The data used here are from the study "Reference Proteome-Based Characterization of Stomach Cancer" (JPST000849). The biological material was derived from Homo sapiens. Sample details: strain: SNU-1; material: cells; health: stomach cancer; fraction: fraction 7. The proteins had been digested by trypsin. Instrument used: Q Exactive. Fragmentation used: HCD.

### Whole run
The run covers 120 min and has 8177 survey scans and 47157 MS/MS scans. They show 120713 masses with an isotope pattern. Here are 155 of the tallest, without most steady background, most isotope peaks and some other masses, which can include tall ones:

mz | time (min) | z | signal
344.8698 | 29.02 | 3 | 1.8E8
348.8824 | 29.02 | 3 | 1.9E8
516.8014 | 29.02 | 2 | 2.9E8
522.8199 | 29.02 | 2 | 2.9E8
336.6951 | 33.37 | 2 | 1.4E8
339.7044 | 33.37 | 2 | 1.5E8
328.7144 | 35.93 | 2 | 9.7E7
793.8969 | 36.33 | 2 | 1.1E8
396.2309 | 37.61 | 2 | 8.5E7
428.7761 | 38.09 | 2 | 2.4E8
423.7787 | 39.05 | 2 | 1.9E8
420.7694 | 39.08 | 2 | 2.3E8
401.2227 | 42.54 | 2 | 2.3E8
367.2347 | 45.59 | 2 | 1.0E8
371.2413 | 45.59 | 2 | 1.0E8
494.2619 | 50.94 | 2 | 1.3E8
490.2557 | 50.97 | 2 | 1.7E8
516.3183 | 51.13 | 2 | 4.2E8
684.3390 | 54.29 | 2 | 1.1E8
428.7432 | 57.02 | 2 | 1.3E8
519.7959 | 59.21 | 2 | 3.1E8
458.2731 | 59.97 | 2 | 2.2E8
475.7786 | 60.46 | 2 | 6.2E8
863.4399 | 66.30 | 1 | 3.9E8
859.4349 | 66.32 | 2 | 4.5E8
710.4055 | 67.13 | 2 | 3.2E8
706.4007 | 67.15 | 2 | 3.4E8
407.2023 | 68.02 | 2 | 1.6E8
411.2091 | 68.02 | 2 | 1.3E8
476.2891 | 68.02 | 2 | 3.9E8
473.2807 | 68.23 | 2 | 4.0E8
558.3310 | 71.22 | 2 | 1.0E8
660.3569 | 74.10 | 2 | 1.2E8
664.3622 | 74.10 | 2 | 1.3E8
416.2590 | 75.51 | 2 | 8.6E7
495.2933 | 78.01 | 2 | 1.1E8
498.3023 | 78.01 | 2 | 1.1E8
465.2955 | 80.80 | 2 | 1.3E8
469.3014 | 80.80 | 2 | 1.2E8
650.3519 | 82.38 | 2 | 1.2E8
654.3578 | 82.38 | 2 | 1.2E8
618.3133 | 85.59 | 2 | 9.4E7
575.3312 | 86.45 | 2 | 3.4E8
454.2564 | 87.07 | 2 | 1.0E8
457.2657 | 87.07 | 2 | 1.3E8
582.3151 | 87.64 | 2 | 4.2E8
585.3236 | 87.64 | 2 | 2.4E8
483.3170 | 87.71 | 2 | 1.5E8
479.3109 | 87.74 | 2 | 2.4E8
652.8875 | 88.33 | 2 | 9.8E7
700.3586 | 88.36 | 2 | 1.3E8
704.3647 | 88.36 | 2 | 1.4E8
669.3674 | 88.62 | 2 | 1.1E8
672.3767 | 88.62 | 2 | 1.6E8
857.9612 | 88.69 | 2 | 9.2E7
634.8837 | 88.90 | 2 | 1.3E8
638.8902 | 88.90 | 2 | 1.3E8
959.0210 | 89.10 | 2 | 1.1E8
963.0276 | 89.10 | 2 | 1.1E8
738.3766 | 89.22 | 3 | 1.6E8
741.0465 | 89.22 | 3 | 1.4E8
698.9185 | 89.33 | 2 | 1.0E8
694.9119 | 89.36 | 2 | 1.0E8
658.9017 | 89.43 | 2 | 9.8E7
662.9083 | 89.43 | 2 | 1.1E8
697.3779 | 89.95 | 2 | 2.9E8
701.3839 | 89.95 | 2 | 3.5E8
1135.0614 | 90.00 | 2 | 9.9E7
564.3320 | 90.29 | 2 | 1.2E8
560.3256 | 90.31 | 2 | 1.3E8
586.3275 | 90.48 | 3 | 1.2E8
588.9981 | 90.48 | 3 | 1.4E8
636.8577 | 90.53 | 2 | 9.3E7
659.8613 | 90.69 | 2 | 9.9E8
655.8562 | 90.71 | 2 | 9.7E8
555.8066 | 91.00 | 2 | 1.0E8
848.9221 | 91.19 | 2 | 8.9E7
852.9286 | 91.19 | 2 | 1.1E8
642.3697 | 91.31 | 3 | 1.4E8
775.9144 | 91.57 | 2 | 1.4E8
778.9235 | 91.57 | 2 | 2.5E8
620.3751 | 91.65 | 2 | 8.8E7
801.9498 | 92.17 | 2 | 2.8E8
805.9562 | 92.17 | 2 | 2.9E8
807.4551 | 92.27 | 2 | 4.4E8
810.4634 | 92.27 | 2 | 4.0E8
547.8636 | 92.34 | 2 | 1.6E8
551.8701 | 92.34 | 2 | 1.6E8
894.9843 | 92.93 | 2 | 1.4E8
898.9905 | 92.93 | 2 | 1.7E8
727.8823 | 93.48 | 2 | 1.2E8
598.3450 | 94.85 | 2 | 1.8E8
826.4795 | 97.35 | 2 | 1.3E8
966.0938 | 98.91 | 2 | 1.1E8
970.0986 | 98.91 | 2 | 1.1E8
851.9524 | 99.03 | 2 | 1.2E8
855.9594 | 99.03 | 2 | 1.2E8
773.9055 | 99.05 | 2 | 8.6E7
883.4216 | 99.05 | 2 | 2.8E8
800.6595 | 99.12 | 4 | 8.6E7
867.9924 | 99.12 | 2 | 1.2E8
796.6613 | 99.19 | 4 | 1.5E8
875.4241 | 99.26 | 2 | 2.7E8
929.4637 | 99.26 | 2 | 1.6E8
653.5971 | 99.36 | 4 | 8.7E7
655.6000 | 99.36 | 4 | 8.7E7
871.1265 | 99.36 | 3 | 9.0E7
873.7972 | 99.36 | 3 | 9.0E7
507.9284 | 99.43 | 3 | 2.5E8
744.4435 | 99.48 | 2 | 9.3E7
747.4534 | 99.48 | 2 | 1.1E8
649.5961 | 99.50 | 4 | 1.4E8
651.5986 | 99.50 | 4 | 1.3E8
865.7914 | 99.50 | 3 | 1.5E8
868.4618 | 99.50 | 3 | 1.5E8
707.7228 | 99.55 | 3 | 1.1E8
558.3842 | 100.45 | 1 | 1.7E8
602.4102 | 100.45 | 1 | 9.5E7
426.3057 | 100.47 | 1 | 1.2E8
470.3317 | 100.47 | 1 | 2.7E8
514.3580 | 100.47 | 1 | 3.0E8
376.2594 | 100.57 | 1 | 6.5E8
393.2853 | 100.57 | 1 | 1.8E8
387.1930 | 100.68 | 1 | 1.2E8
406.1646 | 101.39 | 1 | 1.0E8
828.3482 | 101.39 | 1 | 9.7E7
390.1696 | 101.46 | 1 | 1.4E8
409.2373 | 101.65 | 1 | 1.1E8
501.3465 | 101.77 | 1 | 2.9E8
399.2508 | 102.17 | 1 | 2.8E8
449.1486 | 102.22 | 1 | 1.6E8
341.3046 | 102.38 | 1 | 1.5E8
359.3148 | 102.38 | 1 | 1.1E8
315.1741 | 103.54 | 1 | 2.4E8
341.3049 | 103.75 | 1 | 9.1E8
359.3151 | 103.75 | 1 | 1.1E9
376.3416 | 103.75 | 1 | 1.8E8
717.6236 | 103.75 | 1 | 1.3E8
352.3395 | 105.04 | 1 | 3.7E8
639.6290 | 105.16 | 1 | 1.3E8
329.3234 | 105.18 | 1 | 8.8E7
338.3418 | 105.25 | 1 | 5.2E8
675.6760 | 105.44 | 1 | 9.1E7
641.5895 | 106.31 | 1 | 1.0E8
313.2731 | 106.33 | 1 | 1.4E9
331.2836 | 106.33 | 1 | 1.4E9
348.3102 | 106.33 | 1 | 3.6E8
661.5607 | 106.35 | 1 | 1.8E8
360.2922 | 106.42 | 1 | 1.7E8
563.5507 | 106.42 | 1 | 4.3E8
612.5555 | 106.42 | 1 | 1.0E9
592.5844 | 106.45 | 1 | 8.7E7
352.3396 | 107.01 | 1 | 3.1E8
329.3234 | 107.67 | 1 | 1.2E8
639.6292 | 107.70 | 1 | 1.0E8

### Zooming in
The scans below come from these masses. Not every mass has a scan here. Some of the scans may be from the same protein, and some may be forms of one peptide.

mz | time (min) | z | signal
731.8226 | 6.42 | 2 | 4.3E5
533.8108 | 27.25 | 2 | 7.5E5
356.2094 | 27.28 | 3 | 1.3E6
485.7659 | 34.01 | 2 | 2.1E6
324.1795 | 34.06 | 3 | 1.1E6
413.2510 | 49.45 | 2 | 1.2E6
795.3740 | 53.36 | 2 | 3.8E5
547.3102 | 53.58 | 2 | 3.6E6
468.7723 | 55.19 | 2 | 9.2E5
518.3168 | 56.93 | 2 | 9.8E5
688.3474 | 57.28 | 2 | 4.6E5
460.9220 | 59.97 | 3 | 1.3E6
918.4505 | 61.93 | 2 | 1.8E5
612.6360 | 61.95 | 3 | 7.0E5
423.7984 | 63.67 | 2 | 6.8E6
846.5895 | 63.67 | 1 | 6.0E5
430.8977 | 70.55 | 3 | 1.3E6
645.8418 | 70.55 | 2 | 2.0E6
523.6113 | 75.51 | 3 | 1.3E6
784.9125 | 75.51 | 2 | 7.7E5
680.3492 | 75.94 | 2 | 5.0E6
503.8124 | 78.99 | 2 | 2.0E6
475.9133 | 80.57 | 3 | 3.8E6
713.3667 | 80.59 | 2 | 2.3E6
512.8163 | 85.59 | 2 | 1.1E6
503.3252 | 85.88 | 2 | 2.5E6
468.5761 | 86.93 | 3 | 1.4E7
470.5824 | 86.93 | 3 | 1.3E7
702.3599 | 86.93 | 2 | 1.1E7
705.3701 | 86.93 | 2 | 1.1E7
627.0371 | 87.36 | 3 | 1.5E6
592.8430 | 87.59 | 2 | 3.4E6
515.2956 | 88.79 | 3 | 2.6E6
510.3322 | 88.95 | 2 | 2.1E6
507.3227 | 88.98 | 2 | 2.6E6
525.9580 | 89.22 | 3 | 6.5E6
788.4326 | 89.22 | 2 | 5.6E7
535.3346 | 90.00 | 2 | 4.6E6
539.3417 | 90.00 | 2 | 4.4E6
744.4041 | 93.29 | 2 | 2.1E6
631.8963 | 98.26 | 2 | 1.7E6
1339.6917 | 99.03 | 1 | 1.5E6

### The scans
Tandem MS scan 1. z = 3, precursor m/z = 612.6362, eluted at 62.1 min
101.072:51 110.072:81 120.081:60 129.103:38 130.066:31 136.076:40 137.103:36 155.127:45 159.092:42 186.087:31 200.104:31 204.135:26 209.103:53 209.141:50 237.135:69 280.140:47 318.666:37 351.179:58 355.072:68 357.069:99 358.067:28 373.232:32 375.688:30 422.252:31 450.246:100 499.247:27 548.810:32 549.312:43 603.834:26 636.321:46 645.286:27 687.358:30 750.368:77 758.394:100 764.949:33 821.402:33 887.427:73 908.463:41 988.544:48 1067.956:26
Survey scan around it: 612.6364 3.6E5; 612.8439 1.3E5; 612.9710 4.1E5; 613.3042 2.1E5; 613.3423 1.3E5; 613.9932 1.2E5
Peptide matches:
1) AHAAVWNAQEAQADFAK(+8) (prob. 0.99)
Source protein: AH receptor-interacting protein (AIP, O00170)
Peak identities: b(5) 450.246 | y(7) 758.394 | imm H 110.072 | b(7) 750.368 | y(8) 887.427 | imm F 120.081 | b(4) 351.179 | b(2) 209.103 | imm Q 101.072 | b(3) 280.140 | b(6) 636.321 | y(1) 155.127 | imm W 159.092 | b(6)^2 318.666 | b(8) 821.402 | y(3) 373.232 | internal NA 186.087 | internal AQ 200.104 | a(5) 422.252 | y(6) 687.358 | b(7)^2 375.688 | y(9)-18^2 499.247

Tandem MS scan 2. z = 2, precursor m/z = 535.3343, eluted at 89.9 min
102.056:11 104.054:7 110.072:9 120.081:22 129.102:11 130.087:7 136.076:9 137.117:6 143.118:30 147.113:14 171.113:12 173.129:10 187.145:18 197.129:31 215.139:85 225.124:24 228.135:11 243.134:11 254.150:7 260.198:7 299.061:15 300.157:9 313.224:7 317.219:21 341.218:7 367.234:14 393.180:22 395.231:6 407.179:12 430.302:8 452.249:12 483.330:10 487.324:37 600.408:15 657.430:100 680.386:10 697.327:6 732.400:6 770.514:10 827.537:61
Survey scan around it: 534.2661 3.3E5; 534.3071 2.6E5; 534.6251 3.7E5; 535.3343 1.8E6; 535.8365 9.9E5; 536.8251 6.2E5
Peptide matches:
1) ELGLGLGLGLK (prob. 0.99)
Source protein: RNA-binding protein 42 (RBM42, Q9BTD8)
Peak identities: y(7) 657.430 | a(2) 215.139 | y(9) 827.537 | y(5) 487.324 | internal LG-28 143.118 | b(2)-18 225.124 | y(3) 317.219 | y(6) 600.408 | y(1) 147.113 | b(5)-18 452.249 | internal LG 171.113 | a(1) 102.056 | b(2) 243.134 | internal GLG 228.135 | y(1)-18 129.102 | y(8) 770.514 | b(3) 300.157 | y(4) 430.302 | y(1)-17 130.087 | y(2) 260.198 | internal LGLG 341.218 | b(4)-18 395.231

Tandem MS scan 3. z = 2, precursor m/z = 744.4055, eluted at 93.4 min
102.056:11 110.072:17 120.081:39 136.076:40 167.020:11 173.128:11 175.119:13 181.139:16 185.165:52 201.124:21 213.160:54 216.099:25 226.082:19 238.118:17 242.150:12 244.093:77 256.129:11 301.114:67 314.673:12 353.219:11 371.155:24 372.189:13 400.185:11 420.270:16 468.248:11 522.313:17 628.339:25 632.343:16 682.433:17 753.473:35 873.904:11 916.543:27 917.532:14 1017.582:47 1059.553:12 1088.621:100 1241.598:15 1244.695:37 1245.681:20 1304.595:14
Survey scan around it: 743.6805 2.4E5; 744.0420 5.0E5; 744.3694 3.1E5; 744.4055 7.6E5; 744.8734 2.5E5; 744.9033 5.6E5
Peptide matches:
1) NEGVATYAAAVLFR(+6) (prob. 0.99)
Source protein: Catenin beta-1 (CTNNB1, P35222)
Peak identities: y(10) 1088.621 | b(2) 244.093 | b(3) 301.114 | internal VL 213.160 | internal VL-28 185.165 | y(9) 1017.582 | imm Y 136.076 | imm F 120.081 | y(7) 753.473 | y(8) 916.543 | a(2) 216.099 | b(2)-18 226.082 | y(6) 682.433 | y(1) 181.139 | a(4) 372.189 | internal AAV 242.150 | imm E 102.056 | b(4) 400.185

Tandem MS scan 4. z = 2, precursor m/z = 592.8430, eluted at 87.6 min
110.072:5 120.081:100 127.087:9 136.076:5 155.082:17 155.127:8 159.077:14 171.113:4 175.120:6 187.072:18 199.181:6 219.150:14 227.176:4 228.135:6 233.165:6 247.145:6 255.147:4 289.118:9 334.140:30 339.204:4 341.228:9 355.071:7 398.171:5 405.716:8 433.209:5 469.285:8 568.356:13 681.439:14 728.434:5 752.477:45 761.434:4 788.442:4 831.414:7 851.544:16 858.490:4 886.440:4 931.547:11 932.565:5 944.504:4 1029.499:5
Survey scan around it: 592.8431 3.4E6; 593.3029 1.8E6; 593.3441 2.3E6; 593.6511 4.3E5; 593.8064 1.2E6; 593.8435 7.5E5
Peptide matches:
1) DAFVAIVQSVK(+8) (prob. 0.99)
Source protein: Annexin A6 (ANXA6, P08133)
Peak identities: imm F 120.081 | y(7) 752.477 | b(3) 334.140 | b(2) 187.072 | y(8) 851.544 | y(6) 681.439 | internal FV-28 219.150 | a(2) 159.077 | y(5) 568.356 | y(3) 341.228 | y(1) 155.127 | y(4) 469.285 | internal VQ 228.135 | internal FV 247.145 | b(4) 433.209 | internal VA 171.113

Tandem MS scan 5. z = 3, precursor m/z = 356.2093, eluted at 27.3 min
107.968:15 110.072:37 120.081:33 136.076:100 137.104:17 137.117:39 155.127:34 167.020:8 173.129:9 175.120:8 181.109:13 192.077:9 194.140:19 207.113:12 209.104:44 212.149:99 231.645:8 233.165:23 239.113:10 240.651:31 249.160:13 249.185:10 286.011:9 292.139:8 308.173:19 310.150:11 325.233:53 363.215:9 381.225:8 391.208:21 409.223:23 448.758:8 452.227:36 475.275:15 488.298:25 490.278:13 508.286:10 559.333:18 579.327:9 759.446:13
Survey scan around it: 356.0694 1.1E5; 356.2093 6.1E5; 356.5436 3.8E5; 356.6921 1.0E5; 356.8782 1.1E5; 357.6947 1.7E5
Peptide matches:
1) VAHTVAYLGK(+8) (prob. 0.99)
Source protein: Prostaglandin E synthase (PTGES, O14684)
Peak identities: imm Y 136.076 | y(2) 212.149 | y(3) 325.233 | internal AH 209.104 | y(1)-18 137.117 | imm H 110.072 | y(1) 155.127 | y(4) 488.298 | b(4) 409.223 | b(4)-18 391.208 | y(2)-18 194.140 | b(3) 308.173 | y(5) 559.333 | y(9)-18^2 475.275 | y(7) 759.446 | b(5)-18 490.278 | internal AH-28 181.109 | internal AHT 310.150 | b(5) 508.286 | internal HT 239.113 | b(6) 579.327 | a(4) 381.225 | y(8)^2 448.758 | internal AHT-18 292.139

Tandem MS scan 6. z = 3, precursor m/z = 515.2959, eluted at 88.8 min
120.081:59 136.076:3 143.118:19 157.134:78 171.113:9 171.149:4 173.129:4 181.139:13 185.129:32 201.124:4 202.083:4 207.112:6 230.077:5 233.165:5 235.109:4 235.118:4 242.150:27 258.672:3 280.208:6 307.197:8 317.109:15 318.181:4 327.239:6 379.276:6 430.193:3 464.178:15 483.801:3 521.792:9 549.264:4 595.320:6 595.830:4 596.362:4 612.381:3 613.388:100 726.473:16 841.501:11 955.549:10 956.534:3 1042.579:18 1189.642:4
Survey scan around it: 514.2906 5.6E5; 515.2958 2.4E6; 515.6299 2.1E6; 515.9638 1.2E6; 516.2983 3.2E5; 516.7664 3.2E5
Peptide matches:
1) ALGLFSNDIPHVVR(+6) (prob. 0.99)
Source protein: WD repeat-containing protein 36 (WDR36, Q8NI36)
Peak identities: y(5) 613.388 | a(2) 157.134 | imm F 120.081 | b(2) 185.129 | b(3) 242.150 | internal LG-28 143.118 | y(9) 1042.579 | y(6) 726.473 | internal SND 317.109 | internal FSND 464.178 | y(1) 181.139 | y(7) 841.501 | y(8) 955.549 | internal LG 171.113 | y(9)^2 521.792 | y(5)^2 307.197 | y(2) 280.208 | y(10)^2 595.320 | internal FS-28 207.112 | y(3) 379.276 | internal ND 230.077 | internal GLF 318.181 | internal FS 235.109 | y(10) 1189.642 | y(5)-17 596.362 | internal PH 235.118 | internal SN 202.083 | y(4)^2 258.672 | internal SNDI 430.193

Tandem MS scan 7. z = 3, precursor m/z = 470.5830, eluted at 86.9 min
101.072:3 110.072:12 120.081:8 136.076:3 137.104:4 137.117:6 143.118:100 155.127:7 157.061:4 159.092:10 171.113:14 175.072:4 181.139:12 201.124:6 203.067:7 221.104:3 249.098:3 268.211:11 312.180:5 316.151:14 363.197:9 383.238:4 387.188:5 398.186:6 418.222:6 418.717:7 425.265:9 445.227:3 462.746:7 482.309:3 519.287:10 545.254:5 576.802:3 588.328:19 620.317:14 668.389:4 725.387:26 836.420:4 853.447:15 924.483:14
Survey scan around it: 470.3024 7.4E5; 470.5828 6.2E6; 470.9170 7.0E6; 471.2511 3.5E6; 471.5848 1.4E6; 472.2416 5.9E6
Peptide matches:
1) GISDLAQHYLMR(+6) (prob. 0.99)
Source protein: T-complex protein 1 subunit gamma (CCT3, P49368)
Peak identities: a(2) 143.118 | y(5) 725.387 | y(4) 588.328 | y(6) 853.447 | y(7) 924.483 | y(10)^2 620.317 | b(2) 171.113 | internal ISD 316.151 | imm H 110.072 | y(1) 181.139 | y(8)^2 519.287 | y(5)^2 363.197 | y(3) 425.265 | internal SD 203.067 | y(6)-17^2 418.717 | y(7)^2 462.746 | internal IS 201.124 | y(2) 312.180 | internal HYLM 545.254 | internal SDLA 387.188 | internal SD-28 175.072 | y(6)-17 836.420 | imm Q 101.072 | imm Y 136.076 | y(9)^2 576.802

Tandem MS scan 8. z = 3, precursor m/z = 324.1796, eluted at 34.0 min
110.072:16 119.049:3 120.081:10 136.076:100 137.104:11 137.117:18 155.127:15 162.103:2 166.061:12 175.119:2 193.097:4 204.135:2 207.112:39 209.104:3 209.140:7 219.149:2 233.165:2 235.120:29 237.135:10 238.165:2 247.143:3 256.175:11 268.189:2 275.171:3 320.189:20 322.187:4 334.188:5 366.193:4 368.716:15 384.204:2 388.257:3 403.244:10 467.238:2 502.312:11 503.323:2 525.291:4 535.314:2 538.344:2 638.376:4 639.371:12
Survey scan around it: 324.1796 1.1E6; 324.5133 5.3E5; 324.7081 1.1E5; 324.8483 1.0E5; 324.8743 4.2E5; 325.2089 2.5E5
Peptide matches:
1) AYPHVFTK(+8) (prob. 0.99)
Source protein: Cytochrome b-c1 complex subunit 8 (UQCRQ, O14949)
Peak identities: imm Y 136.076 | a(2) 207.112 | internal PH 235.120 | y(5)^2 320.189 | y(1)-18 137.117 | imm H 110.072 | y(1) 155.127 | y(6)^2 368.716 | y(5) 639.371 | y(4) 502.312 | y(2) 256.175 | internal HV 237.135 | y(3) 403.244 | imm F 120.081 | internal HV-28 209.140 | internal PHV 334.188 | internal VF 247.143 | internal VF-28 219.149 | y(2)-18 238.165 | internal HVF 384.204

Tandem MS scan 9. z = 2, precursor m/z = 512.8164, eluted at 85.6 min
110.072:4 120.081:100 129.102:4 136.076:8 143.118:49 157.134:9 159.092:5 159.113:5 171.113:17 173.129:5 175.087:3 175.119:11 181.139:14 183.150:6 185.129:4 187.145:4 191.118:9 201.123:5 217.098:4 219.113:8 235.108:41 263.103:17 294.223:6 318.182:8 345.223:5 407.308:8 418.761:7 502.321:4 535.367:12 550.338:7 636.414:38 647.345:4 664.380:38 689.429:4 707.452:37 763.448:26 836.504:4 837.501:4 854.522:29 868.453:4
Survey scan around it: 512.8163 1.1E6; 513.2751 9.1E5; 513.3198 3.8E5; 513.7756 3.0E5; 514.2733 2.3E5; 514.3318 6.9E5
Peptide matches:
1) GLFATQLIR(+6) (prob. 0.99)
Source protein: Protein-lysine N-trimethyltransferase SMYD5 (SMYD5, Q6GMV2)
Peak identities: imm F 120.081 | a(2) 143.118 | y(5) 636.414 | y(6) 707.452 | y(7) 854.522 | b(2) 171.113 | y(1) 181.139 | y(4) 535.367 | internal FA-28 191.118 | b(3) 318.182 | y(3) 407.308 | internal FA 219.113 | y(7)-18^2 418.761 | y(2) 294.223 | y(6)-18^2 345.223 | y(7)-17 837.501 | y(7)-18 836.504

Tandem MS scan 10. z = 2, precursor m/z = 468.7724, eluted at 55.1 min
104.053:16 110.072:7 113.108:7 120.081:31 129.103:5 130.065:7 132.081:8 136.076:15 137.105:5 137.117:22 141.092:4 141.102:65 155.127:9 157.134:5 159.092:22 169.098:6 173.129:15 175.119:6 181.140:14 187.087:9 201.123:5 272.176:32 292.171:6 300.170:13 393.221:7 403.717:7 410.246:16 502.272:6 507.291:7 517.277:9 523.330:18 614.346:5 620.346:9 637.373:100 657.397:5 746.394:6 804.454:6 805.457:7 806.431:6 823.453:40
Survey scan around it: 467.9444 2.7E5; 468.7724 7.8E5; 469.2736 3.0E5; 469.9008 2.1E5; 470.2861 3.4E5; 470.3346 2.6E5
Peptide matches:
1) IWNLTQR(+6) (prob. 0.99)
Source protein: DDB1- and CUL4-associated factor 13 (DCAF13, Q9NV06)
Peak identities: y(5) 637.373 | y(6) 823.453 | a(2) 272.176 | imm W 159.092 | y(4) 523.330 | y(3) 410.246 | y(1) 181.140 | b(2) 300.170 | y(5)-17 620.346 | y(6)-17^2 403.717 | y(3)-17 393.221 | y(6)-17 806.431 | y(2)-17 292.171

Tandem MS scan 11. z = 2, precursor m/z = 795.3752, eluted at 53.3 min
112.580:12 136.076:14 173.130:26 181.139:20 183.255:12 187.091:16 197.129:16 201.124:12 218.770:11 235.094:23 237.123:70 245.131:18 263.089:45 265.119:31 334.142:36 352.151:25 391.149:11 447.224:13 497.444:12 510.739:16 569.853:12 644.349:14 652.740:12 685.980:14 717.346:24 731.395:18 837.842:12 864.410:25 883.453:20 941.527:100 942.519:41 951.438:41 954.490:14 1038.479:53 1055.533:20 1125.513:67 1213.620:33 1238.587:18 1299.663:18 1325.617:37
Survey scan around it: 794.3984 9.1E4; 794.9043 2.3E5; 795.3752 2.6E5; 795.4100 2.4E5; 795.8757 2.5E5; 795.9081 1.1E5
Peptide matches:
1) TYSLSSSFSSSSSTR(+6) (prob. 0.99)
Source protein: Cyclin-T1 (CCNT1, O60563)
Peak identities: a(2) 237.123 | y(11) 1125.513 | y(10) 1038.479 | y(9) 951.438 | y(13) 1325.617 | b(3)-18 334.142 | b(2) 265.119 | internal SL-28 173.130 | b(3) 352.151 | y(8) 864.410 | y(7) 717.346 | y(1) 181.139 | y(12) 1238.587 | y(10)-18^2 510.739 | imm Y 136.076 | b(4)-18 447.224 | internal SL 201.124

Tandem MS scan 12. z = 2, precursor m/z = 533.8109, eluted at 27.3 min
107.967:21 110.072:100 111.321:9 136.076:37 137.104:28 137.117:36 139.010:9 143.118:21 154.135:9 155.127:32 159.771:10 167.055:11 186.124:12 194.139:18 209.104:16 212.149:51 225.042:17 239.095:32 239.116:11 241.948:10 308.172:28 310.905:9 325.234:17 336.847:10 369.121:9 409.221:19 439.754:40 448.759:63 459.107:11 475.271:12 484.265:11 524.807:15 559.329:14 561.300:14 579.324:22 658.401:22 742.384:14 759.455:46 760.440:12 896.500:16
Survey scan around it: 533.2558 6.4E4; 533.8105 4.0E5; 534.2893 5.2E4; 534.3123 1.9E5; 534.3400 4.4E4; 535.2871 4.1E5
The same neutral mass as scan 5, in a different charge state and at about the same time. Recurring here: that scan's b(4), b(6), y(1), y(2), y(3), y(5), y(7) and y(8)^2.
Peptide matches:
1) VAHTVAYLGK(+8) (prob. 0.99)
Source protein: Prostaglandin E synthase (PTGES, O14684)
Peak identities: imm H 110.072 | y(8)^2 448.759 | y(2) 212.149 | y(7) 759.455 | y(8)-18^2 439.754 | imm Y 136.076 | y(1)-18 137.117 | y(1) 155.127 | b(3) 308.172 | b(6) 579.324 | y(6) 658.401 | a(2) 143.118 | b(4) 409.221 | y(2)-18 194.139 | y(3) 325.234 | internal AH 209.104 | y(8) 896.500 | prec-18^2 524.807 | b(7) 742.384 | y(5) 559.329 | y(9)-18^2 475.271 | internal HT 239.116

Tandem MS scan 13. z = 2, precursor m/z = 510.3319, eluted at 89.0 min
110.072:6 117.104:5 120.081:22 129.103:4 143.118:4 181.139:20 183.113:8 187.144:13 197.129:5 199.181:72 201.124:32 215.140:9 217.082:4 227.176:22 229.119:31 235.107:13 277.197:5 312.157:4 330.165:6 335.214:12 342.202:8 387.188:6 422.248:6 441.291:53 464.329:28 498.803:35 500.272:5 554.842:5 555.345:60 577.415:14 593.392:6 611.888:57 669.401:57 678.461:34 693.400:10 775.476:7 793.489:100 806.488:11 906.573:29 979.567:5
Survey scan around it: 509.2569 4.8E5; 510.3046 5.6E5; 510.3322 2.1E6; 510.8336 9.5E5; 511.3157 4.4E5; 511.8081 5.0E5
Peptide matches:
1) ILDTLGLLR(+6) (prob. 0.99)
Source protein: Kanadaptin (SLC4A1AP, Q9BWU0)
Peak identities: y(7) 793.489 | a(2) 199.181 | y(6) 678.461 | internal LD-28 201.124 | internal LD 229.119 | y(8) 906.573 | y(4) 464.329 | b(2) 227.176 | y(1) 181.139 | y(5) 577.415 | internal TL-28 187.144 | internal TL 215.140 | b(3) 342.202 | y(7)-18 775.476 | internal DTLG 387.188 | internal LDT 330.165 | internal TL-18 197.129 | y(2)-17 277.197 | internal DT 217.082 | internal LDT-18 312.157

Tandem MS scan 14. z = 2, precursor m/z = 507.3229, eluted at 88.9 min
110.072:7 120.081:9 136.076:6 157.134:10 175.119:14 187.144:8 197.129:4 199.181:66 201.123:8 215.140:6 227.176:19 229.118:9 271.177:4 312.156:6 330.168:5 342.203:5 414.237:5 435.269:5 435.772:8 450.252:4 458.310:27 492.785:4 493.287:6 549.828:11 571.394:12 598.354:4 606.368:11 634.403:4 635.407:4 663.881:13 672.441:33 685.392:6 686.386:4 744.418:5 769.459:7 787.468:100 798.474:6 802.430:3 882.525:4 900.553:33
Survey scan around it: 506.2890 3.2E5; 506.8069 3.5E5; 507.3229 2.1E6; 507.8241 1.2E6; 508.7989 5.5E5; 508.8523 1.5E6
Compared with scan 13, this peptide measures about 6.02 Da lighter. Shared peaks include scan 13's b(2) and b(3). Shifted by that mass: scan 13's y(1) to 175.119, y(4) to 458.310, y(5) to 571.394, y(6) to 672.441, y(7) to 787.468.
Peptide matches:
1) ILDTLGLLR (prob. 0.99)
Source protein: Kanadaptin (SLC4A1AP, Q9BWU0)
Peak identities: y(7) 787.468 | a(2) 199.181 | y(8) 900.553 | y(6) 672.441 | y(4) 458.310 | b(2) 227.176 | y(1) 175.119 | y(5) 571.394 | internal LD 229.118 | internal TL-28 187.144 | internal LD-28 201.123 | y(7)-18 769.459 | internal TL 215.140 | internal LDT-18 312.156 | b(3) 342.203 | internal LDT 330.168 | internal TL-18 197.129 | y(2)-17 271.177

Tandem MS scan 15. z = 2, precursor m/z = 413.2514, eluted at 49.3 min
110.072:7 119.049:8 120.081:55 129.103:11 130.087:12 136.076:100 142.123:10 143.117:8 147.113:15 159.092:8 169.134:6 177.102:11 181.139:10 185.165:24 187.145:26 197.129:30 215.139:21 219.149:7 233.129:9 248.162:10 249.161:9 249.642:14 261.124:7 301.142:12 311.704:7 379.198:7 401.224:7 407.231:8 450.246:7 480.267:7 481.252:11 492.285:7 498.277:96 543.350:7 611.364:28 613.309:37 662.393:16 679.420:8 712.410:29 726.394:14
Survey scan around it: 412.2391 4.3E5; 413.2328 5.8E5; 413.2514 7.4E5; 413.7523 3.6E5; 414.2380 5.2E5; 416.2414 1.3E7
Peptide matches:
1) ITIPYGR(+6) (prob. 0.99)
Source protein: Nuclear RNA export factor 1 (NXF1, Q9UBU9)
Peak identities: imm Y 136.076 | y(4) 498.277 | b(2)-18 197.129 | y(6) 712.410 | y(5) 611.364 | a(2) 187.145 | b(2) 215.139 | y(4)^2 249.642 | y(4)-17 481.252 | y(1) 181.139 | internal PY-28 233.129 | y(3) 401.224 | internal PY 261.124 | y(4)-18 480.267

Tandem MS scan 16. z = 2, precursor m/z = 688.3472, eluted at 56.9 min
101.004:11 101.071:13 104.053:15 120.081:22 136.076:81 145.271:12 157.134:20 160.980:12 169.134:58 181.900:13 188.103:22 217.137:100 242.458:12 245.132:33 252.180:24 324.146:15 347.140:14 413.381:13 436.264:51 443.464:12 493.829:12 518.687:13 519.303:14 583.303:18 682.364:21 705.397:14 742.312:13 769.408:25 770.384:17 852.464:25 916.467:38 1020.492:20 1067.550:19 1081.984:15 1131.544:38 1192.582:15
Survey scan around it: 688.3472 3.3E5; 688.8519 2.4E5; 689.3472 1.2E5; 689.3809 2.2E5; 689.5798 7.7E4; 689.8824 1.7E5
Peptide matches:
1) IMNTFSVM(ox)PSPK(+8) (prob. 0.99)
Source protein: Tubulin beta-2A chain (TUBB2A, Q13885) (or a close relative)
Peak identities: a(2) 217.137 | y(4) 436.264 | y(10) 1131.544 | y(8) 916.467 | b(2) 245.132 | y(7) 769.408 | y(2) 252.180 | imm F 120.081 | y(6) 682.364 | y(5) 583.303 | imm M 104.053 | y(7)-64 705.397 | y(5)-64 519.303 | internal MNT 347.140

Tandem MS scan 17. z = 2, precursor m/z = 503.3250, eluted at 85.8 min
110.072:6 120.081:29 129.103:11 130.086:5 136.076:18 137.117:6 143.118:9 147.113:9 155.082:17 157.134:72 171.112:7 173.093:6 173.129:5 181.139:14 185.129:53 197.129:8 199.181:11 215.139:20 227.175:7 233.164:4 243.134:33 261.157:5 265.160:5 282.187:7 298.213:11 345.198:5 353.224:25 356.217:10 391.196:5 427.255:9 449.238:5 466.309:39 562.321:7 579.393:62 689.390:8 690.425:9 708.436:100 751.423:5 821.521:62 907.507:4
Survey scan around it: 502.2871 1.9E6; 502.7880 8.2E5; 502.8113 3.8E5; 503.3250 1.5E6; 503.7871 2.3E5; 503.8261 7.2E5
Peptide matches:
1) ALIEILATR(+6) (prob. 0.99)
Source protein: Annexin A6 (ANXA6, P08133)
Peak identities: y(6) 708.436 | a(2) 157.134 | y(5) 579.393 | y(7) 821.521 | b(2) 185.129 | y(4) 466.309 | internal IE 243.134 | y(3) 353.224 | internal IE-28 215.139 | internal AT-18 155.082 | y(1) 181.139 | b(3) 298.213 | internal LI-28 199.181 | internal LIE 356.217 | b(4) 427.255 | y(6)-18 690.425 | y(2) 282.187 | internal LI 227.175 | internal AT 173.093 | y(2)-17 265.160

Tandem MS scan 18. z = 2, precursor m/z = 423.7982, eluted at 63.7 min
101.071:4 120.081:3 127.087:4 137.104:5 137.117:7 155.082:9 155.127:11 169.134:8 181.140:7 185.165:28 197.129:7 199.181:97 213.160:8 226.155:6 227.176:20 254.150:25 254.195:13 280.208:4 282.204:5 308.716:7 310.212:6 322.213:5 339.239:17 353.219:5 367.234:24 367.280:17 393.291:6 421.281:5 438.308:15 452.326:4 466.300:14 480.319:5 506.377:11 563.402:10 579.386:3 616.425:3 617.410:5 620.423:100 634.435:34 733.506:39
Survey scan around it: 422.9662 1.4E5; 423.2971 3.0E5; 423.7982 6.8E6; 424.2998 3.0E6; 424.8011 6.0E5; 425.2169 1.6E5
Peptide matches:
1) LVQLLVR(+6) (prob. 0.99)
Source protein: Catenin beta-1 (CTNNB1, P35222) (or a close relative)
Peak identities: y(6) 733.506 | y(5) 634.435 | a(2) 185.165 | y(4) 506.377 | b(2) 213.160 | y(1) 181.140 | y(3) 393.291 | y(5)-17 617.410 | imm Q 101.071 | y(2) 280.208

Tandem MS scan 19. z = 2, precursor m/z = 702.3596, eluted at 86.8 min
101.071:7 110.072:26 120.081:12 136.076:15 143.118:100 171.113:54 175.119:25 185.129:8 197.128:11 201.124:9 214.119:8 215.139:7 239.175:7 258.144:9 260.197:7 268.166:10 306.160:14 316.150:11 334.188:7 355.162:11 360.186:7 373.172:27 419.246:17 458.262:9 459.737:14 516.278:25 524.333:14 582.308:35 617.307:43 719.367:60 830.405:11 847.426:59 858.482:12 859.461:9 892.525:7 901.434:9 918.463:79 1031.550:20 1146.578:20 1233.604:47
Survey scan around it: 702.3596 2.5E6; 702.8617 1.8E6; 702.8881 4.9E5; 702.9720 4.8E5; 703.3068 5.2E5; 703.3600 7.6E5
Compared with scan 7, the neutral mass is about 6.02 Da lighter. Shared peaks include that scan's b(2). Shifted by that mass: scan 7's y(1) to 175.119, y(2) to 306.160, y(3) to 419.246, y(4) to 582.308, y(5) to 719.367.
Peptide matches:
1) GISDLAQHYLMR (prob. 0.99)
Source protein: T-complex protein 1 subunit gamma (CCT3, P49368)
Peak identities: a(2) 143.118 | y(7) 918.463 | y(5) 719.367 | y(6) 847.426 | b(2) 171.113 | y(10) 1233.604 | y(10)^2 617.307 | y(4) 582.308 | b(4) 373.172 | imm H 110.072 | y(1) 175.119 | y(8)^2 516.278 | y(9) 1146.578 | y(8) 1031.550 | y(3) 419.246 | imm Y 136.076 | y(7)^2 459.737 | y(2) 306.160 | b(4)-18 355.162 | internal ISD 316.150 | y(6)-17 830.405 | y(7)-17 901.434 | internal IS 201.124 | b(3) 258.144 | internal LA 185.129 | imm Q 101.071

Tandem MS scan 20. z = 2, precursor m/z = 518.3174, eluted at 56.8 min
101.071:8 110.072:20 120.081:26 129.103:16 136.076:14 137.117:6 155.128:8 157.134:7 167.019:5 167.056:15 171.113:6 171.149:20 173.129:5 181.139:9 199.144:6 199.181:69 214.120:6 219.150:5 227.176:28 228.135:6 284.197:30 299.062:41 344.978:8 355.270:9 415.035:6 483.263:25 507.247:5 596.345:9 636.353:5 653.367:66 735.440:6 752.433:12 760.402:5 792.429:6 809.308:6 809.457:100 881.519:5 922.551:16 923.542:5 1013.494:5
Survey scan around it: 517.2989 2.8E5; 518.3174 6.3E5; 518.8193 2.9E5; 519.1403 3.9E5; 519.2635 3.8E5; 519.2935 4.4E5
Peptide matches:
1) ILGVGISTGGR(+6) (prob. 0.99)
Source protein: Bifunctional UDP-N-acetylglucosamine 2-epimerase/N-acetylmannosamine kinase (GNE, Q9Y223)
Peak identities: y(9) 809.457 | a(2) 199.181 | y(7) 653.367 | b(3) 284.197 | b(2) 227.176 | y(5) 483.263 | y(8) 752.433 | y(1) 181.139 | y(6) 596.345 | internal LG 171.113 | y(9)-17 792.429 | internal GVG 214.120

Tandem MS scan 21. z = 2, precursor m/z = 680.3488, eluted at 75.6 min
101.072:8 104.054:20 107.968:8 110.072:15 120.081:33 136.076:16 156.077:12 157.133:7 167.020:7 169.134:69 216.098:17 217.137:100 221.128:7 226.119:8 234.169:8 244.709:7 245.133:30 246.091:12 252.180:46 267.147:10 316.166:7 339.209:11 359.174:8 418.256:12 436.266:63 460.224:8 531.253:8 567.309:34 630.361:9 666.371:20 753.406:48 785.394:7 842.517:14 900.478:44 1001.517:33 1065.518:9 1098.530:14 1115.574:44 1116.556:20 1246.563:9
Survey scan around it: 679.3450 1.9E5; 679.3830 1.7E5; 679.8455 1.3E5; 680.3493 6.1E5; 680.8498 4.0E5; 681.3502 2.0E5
Relative to scan 16, this peptide measures about 16.00 Da lighter. The peaks in common include scan 16's b(2), y(2) and y(4). Shifted by that mass: that scan's y(5) to 567.309, y(6) to 666.371, y(7) to 753.406, y(8) to 900.478.
Peptide matches:
1) IMNTFSVMPSPK(+8) (prob. 0.99)
Source protein: Tubulin beta-2A chain (TUBB2A, Q13885) (or a close relative)
Peak identities: a(2) 217.137 | y(4) 436.266 | y(7) 753.406 | y(2) 252.180 | y(10) 1115.574 | y(8) 900.478 | y(5) 567.309 | y(9) 1001.517 | imm F 120.081 | b(2) 245.133 | imm M 104.054 | y(6) 666.371 | internal NT 216.098 | y(10)-17 1098.530 | y(4)-18 418.256 | internal MN 246.091 | y(3) 339.209 | y(2)-18 234.169 | b(3) 359.174 | b(4) 460.224

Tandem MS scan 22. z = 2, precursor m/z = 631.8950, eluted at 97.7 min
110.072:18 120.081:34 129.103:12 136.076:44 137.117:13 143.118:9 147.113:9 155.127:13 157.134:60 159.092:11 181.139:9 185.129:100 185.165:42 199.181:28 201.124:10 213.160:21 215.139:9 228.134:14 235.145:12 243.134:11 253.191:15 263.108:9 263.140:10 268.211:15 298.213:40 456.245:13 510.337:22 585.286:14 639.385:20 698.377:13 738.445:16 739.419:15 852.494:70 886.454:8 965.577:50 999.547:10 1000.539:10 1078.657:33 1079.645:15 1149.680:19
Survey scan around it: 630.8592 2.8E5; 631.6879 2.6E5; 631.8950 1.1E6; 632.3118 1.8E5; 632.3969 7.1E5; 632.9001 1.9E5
Peptide matches:
1) IALLNVELELK(+8) (prob. 0.99)
Source protein: T-complex protein 1 subunit eta (CCT7, Q99832)
Peak identities: b(2) 185.129 | y(7) 852.494 | a(2) 157.134 | y(8) 965.577 | b(3) 298.213 | y(9) 1078.657 | y(4) 510.337 | y(5) 639.385 | y(6) 738.445 | y(2) 268.211 | internal LN 228.134 | internal LNVE 456.245 | y(1) 155.127 | y(1)-18 137.117 | internal EL 243.134 | internal EL-28 215.139

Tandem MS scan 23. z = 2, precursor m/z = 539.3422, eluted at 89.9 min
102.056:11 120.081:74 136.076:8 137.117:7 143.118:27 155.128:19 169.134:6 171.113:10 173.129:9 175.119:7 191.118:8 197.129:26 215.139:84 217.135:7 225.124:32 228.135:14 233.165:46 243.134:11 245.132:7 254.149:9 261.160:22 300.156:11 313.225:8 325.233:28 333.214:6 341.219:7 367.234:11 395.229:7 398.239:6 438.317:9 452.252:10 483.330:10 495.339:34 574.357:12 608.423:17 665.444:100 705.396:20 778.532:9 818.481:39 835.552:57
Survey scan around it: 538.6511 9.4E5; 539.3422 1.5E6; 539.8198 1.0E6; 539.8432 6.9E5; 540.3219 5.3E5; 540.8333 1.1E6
Against scan 2, this peptide measures about 8.02 Da heavier. Recurring here: scan 2's b(2) and b(3). Moved by the same mass: scan 2's y(1) to 155.128, y(3) to 325.233, y(4) to 438.317, y(5) to 495.339, y(6) to 608.423.
Peptide matches:
1) ELGLGLGLGLK(+8) (prob. 0.99)
Source protein: RNA-binding protein 42 (RBM42, Q9BTD8)
Peak identities: y(7) 665.444 | a(2) 215.139 | y(9) 835.552 | y(5) 495.339 | b(2)-18 225.124 | y(3) 325.233 | internal LG-28 143.118 | y(1) 155.128 | y(6) 608.423 | internal GLG 228.135 | b(3) 300.156 | a(1) 102.056 | b(2) 243.134 | b(5)-18 452.252 | internal LG 171.113 | y(4) 438.317 | y(8) 778.532 | y(1)-18 137.117 | b(4)-18 395.229 | internal LGLG 341.219

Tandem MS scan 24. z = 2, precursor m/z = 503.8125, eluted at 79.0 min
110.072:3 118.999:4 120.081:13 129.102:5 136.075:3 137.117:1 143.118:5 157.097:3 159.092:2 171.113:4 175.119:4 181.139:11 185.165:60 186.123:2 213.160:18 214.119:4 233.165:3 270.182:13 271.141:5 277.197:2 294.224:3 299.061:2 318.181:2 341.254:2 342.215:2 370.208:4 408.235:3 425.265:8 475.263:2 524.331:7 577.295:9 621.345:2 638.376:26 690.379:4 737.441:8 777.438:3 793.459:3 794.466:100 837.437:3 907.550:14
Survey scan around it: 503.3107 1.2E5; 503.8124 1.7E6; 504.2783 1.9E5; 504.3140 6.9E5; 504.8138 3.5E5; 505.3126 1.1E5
Peptide matches:
1) VLGVNVMLR(+6) (prob. 0.99)
Source protein: Cellular retinoic acid-binding protein 2 (CRABP2, P29373)
Peak identities: y(7) 794.466 | a(2) 185.165 | y(5) 638.376 | b(2) 213.160 | y(8) 907.550 | b(3) 270.182 | y(1) 181.139 | y(6) 737.441 | y(3) 425.265 | y(4) 524.331 | internal GV-28 129.102 | internal LG-28 143.118 | internal GVN 271.141 | internal GVNV 370.208 | internal VN 214.119 | internal LG 171.113 | y(2) 294.224 | internal GV 157.097 | y(3)-17 408.235 | y(7)-17 777.438 | y(5)-17 621.345 | internal VN-28 186.123 | y(2)-17 277.197

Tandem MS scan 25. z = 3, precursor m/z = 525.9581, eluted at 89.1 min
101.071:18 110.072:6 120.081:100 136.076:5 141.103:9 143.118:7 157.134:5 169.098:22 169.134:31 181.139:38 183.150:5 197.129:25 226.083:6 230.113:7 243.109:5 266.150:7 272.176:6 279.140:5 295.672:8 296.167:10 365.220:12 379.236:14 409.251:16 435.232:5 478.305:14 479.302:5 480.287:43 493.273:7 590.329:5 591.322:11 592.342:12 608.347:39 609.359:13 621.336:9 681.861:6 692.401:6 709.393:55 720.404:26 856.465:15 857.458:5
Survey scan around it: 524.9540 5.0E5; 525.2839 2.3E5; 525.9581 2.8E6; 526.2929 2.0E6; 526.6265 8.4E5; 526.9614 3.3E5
Peptide matches:
1) VPPAINQFTQALDR(+6) (prob. 0.99)
Source protein: Large ribosomal subunit protein eL8 (RPL7A, P62424)
Peak identities: imm F 120.081 | y(6) 709.393 | y(4) 480.287 | y(5) 608.347 | y(1) 181.139 | a(2) 169.134 | b(7) 720.404 | b(2) 197.129 | internal PA 169.098 | imm Q 101.071 | y(3) 409.251 | y(7) 856.465 | b(5) 478.305 | internal PPAI 379.236 | b(4) 365.220 | b(6) 592.342 | y(5)-17 591.322 | y(2) 296.167 | internal PPAINQ 621.336 | internal PA-28 141.103 | y(5)-18^2 295.672 | internal TQ 230.113 | internal PPA 266.150 | y(12)-17^2 681.861 | internal NQ 243.109 | y(2)-17 279.140 | y(5)-18 590.329

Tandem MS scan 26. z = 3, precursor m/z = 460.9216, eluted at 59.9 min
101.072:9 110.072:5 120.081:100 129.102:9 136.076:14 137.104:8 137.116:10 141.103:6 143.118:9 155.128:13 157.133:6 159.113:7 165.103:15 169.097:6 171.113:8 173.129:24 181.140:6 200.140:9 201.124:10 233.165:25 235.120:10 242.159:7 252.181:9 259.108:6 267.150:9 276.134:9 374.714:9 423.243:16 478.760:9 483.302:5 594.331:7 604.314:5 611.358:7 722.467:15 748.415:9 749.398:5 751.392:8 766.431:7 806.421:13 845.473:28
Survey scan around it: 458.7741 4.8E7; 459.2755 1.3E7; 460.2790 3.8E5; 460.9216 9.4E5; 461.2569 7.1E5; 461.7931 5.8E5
Peptide matches:
1) LFFQPHQAGLSK(+8) (prob. 0.99)
Source protein: Ubiquitin-like modifier-activating enzyme 5 (UBA5, Q9GZZ9)
Peak identities: imm F 120.081 | y(8) 845.473 | a(2) 233.165 | internal LS-28 173.129 | y(8)^2 423.243 | y(1) 155.128 | internal LS 201.124 | y(1)-18 137.116 | internal PH 235.120 | internal GL-28 143.118 | y(7)^2 374.714 | y(7) 748.415 | imm Q 101.072 | y(9)-17^2 478.760 | internal FQ 276.134 | internal GL 171.113 | y(6)-17 594.331 | y(6) 611.358 | y(2) 242.159 | imm H 110.072 | y(5) 483.302

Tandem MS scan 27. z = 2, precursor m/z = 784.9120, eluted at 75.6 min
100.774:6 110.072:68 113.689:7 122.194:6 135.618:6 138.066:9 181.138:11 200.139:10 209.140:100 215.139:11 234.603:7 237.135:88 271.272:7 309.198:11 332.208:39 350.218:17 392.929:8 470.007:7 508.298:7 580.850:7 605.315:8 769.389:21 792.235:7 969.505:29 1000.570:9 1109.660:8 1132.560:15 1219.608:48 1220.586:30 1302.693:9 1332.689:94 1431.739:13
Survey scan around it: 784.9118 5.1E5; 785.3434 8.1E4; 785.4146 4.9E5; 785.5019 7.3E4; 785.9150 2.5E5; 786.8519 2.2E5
Peptide matches:
1) HVISYSLSPFEQR(+6) (prob. 0.99)
Source protein: Cytochrome b-c1 complex subunit 8 (UQCRQ, O14949)
Peak identities: a(2) 209.140 | y(11) 1332.689 | b(2) 237.135 | imm H 110.072 | y(10) 1219.608 | b(3)-18 332.208 | y(8) 969.505 | y(6) 769.389 | b(3) 350.218 | y(9) 1132.560 | y(12) 1431.739 | y(1) 181.138 | y(2) 309.198

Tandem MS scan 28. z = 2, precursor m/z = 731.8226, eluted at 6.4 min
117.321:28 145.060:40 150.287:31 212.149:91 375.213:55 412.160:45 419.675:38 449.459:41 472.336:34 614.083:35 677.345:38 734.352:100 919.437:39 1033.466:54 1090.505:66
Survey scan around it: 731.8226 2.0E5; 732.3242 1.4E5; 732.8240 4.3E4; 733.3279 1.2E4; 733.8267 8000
Peptide matches:
1) GSGGGGGGGGQGSTNYGK(+8) (prob. 0.90)
Source protein: Isoform 3 of Heterogeneous nuclear ribonucleoprotein A/B (HNRNPAB, Q99729-3)
Peak identities: y(7) 734.352 | y(2) 212.149 | y(12) 1090.505 | y(3) 375.213 | y(11) 1033.466 | b(7)-18 412.160 | b(2) 145.060 | y(9) 919.437 | y(6) 677.345

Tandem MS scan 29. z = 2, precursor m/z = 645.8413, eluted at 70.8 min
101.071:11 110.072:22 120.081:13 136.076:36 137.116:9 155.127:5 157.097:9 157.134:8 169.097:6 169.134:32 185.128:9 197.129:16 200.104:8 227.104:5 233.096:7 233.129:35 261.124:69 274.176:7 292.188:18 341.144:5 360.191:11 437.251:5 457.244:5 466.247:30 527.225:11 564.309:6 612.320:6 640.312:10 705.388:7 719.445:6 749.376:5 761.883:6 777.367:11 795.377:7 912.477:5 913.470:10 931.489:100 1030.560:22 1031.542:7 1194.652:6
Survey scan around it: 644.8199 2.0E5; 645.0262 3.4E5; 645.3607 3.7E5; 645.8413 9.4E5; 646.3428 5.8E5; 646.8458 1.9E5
Peptide matches:
1) YPVPENWLHK(+8) (prob. 0.99)
Source protein: Flap endonuclease 1 (FEN1, P39748)
Peak identities: y(7) 931.489 | b(2) 261.124 | imm Y 136.076 | a(2) 233.129 | internal PV-28 169.134 | y(7)^2 466.247 | y(8) 1030.560 | imm H 110.072 | y(2) 292.188 | internal PV 197.129 | internal PENWLH 777.367 | internal PENW 527.225 | b(3) 360.191 | y(7)-18 913.470 | internal PENWL 640.312 | y(1)-18 137.116 | y(2)-18 274.176 | y(5) 705.388 | y(9)^2 564.309 | internal PEN 341.144 | b(4) 457.244 | y(1) 155.127 | internal PE 227.104

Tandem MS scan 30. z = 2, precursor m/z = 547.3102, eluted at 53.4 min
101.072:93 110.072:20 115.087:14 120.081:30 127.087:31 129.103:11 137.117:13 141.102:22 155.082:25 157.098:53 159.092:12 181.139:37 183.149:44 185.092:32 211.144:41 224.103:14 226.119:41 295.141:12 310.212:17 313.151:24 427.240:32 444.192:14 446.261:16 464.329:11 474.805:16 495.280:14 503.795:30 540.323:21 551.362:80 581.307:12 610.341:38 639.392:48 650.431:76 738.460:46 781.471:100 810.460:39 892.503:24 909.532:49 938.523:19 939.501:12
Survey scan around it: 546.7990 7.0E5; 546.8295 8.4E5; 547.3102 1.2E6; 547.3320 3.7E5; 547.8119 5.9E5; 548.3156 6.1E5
Peptide matches:
1) SPQMVSAIVR(+6) (prob. 0.99)
Source protein: Catenin beta-1 (CTNNB1, P35222)
Peak identities: y(7) 781.471 | imm Q 101.072 | y(5) 551.362 | y(6) 650.431 | a(2) 157.098 | y(8) 909.532 | internal PQ 226.119 | y(1) 181.139 | b(2) 185.092 | y(9)^2 503.795 | y(8)-17 892.503 | b(3) 313.151 | y(8)-18^2 446.261 | b(4) 444.192 | y(9)-17^2 495.280 | b(3)-18 295.141 | y(4) 464.329

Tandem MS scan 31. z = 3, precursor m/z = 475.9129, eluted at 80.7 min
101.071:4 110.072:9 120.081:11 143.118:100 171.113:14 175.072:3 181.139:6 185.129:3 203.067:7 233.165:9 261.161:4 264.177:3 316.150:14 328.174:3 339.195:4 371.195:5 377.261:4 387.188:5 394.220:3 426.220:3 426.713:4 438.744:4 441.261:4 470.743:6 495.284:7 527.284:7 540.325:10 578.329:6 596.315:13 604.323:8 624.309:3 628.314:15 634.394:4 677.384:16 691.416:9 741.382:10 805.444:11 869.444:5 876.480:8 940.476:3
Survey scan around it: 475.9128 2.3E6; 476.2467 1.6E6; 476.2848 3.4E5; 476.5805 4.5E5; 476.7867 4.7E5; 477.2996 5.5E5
Compared with scan 7, this peptide measures about 15.99 Da heavier. Recurring here: that scan's b(2) and y(1). Shifted by that mass, divided by the ion's charge: scan 7's y(2) to 328.174, y(3) to 441.261, y(4) to 604.323, y(5) to 741.382, y(5)^2 to 371.195.
Peptide matches:
1) GISDLAQHYLM(ox)R(+6) (prob. 0.99)
Source protein: T-complex protein 1 subunit gamma (CCT3, P49368)
Peak identities: a(2) 143.118 | y(5)-64 677.384 | y(10)^2 628.314 | internal ISD 316.150 | b(2) 171.113 | y(10)-64^2 596.315 | y(6)-64 805.444 | y(4)-64 540.325 | y(5) 741.382 | imm H 110.072 | y(7)-64 876.480 | y(4) 604.323 | internal SD 203.067 | y(8)^2 527.284 | y(8)-64^2 495.284 | y(1) 181.139 | y(7)^2 470.743 | y(5)^2 371.195 | y(6) 869.444 | internal SDLA 387.188 | y(3)-64 377.261 | y(7)-64^2 438.744 | imm Q 101.071 | y(5)-64^2 339.195 | y(6)-17^2 426.713 | y(3) 441.261 | y(7) 940.476 | internal SD-28 175.072 | y(2)-64 264.177 | internal LA 185.129 | y(2) 328.174

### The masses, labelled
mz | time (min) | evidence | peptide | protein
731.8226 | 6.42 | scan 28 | GSGGGGGGGGQGSTNYGK(+8) | HNRNPAB
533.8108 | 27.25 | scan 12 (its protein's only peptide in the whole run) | VAHTVAYLGK(+8) | PTGES (rests on one peptide)
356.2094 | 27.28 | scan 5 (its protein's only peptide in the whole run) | VAHTVAYLGK(+8) | PTGES (rests on one peptide)
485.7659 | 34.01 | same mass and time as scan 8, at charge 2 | AYPHVFTK(+8) | UQCRQ
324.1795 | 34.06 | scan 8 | AYPHVFTK(+8) | UQCRQ
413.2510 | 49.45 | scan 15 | ITIPYGR(+6) | NXF1
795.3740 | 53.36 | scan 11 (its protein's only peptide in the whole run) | TYSLSSSFSSSSSTR(+6) | CCNT1 (rests on one peptide)
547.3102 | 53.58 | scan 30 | SPQMVSAIVR(+6) | CTNNB1
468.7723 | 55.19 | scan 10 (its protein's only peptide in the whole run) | IWNLTQR(+6) | DCAF13 (rests on one peptide)
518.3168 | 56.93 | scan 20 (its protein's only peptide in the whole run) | ILGVGISTGGR(+6) | GNE (rests on one peptide)
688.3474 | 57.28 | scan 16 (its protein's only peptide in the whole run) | IMNTFSVM(ox)PSPK(+8) | TUBB2A (or a close relative) (rests on one peptide)
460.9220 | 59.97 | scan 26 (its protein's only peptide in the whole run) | LFFQPHQAGLSK(+8) | UBA5 (rests on one peptide)
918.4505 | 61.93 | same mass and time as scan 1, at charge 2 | AHAAVWNAQEAQADFAK(+8) | AIP
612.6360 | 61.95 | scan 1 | AHAAVWNAQEAQADFAK(+8) | AIP
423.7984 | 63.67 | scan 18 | LVQLLVR(+6) | CTNNB1 (or a close relative)
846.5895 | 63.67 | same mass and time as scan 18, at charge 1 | LVQLLVR(+6) | CTNNB1 (or a close relative)
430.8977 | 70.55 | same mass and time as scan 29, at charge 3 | YPVPENWLHK(+8) | FEN1
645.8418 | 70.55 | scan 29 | YPVPENWLHK(+8) | FEN1
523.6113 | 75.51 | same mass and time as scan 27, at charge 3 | HVISYSLSPFEQR(+6) | UQCRQ
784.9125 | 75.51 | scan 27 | HVISYSLSPFEQR(+6) | UQCRQ
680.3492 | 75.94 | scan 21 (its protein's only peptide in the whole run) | IMNTFSVMPSPK(+8) | TUBB2A (or a close relative) (rests on one peptide)
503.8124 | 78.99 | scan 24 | VLGVNVMLR(+6) | CRABP2
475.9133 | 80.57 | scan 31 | GISDLAQHYLM(ox)R(+6) | CCT3
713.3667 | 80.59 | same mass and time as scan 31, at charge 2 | GISDLAQHYLM(ox)R(+6) | CCT3
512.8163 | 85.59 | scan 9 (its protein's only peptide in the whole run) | GLFATQLIR(+6) | SMYD5 (rests on one peptide)
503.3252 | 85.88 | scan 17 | ALIEILATR(+6) | ANXA6
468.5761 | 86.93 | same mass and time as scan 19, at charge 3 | GISDLAQHYLMR | CCT3
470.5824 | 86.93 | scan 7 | GISDLAQHYLMR(+6) | CCT3
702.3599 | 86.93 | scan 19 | GISDLAQHYLMR | CCT3
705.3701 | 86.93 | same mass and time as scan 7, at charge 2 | GISDLAQHYLMR(+6) | CCT3
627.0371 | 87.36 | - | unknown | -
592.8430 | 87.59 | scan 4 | DAFVAIVQSVK(+8) | ANXA6
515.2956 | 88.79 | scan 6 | ALGLFSNDIPHVVR(+6) | WDR36
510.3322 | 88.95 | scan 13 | ILDTLGLLR(+6) | SLC4A1AP
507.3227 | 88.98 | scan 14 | ILDTLGLLR | SLC4A1AP
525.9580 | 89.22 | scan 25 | VPPAINQFTQALDR(+6) | RPL7A
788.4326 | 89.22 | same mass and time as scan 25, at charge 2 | VPPAINQFTQALDR(+6) | RPL7A
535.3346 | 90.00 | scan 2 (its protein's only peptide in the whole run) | ELGLGLGLGLK | RBM42 (rests on one peptide)
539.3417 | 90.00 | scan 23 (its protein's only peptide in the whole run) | ELGLGLGLGLK(+8) | RBM42 (rests on one peptide)
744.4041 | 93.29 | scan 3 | NEGVATYAAAVLFR(+6) | CTNNB1
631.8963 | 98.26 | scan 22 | IALLNVELELK(+8) | CCT7
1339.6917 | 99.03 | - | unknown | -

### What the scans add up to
- Scans 3, 18 and 30: 3 peptides of Catenin beta-1 (CTNNB1, P35222). These scans cover residues 191-200, 536-542 and 648-661 of its 781 residues. 1 of the peptides could also come from a close relative.
- Scans 4 and 17: 2 peptides of Annexin A6 (ANXA6, P08133). These scans cover residues 457-465 and 588-598 of its 673 residues.
- Scans 8 and 27: 2 peptides of Cytochrome b-c1 complex subunit 8 (UQCRQ, O14949). These scans cover residues 13-33 of its 82 residues.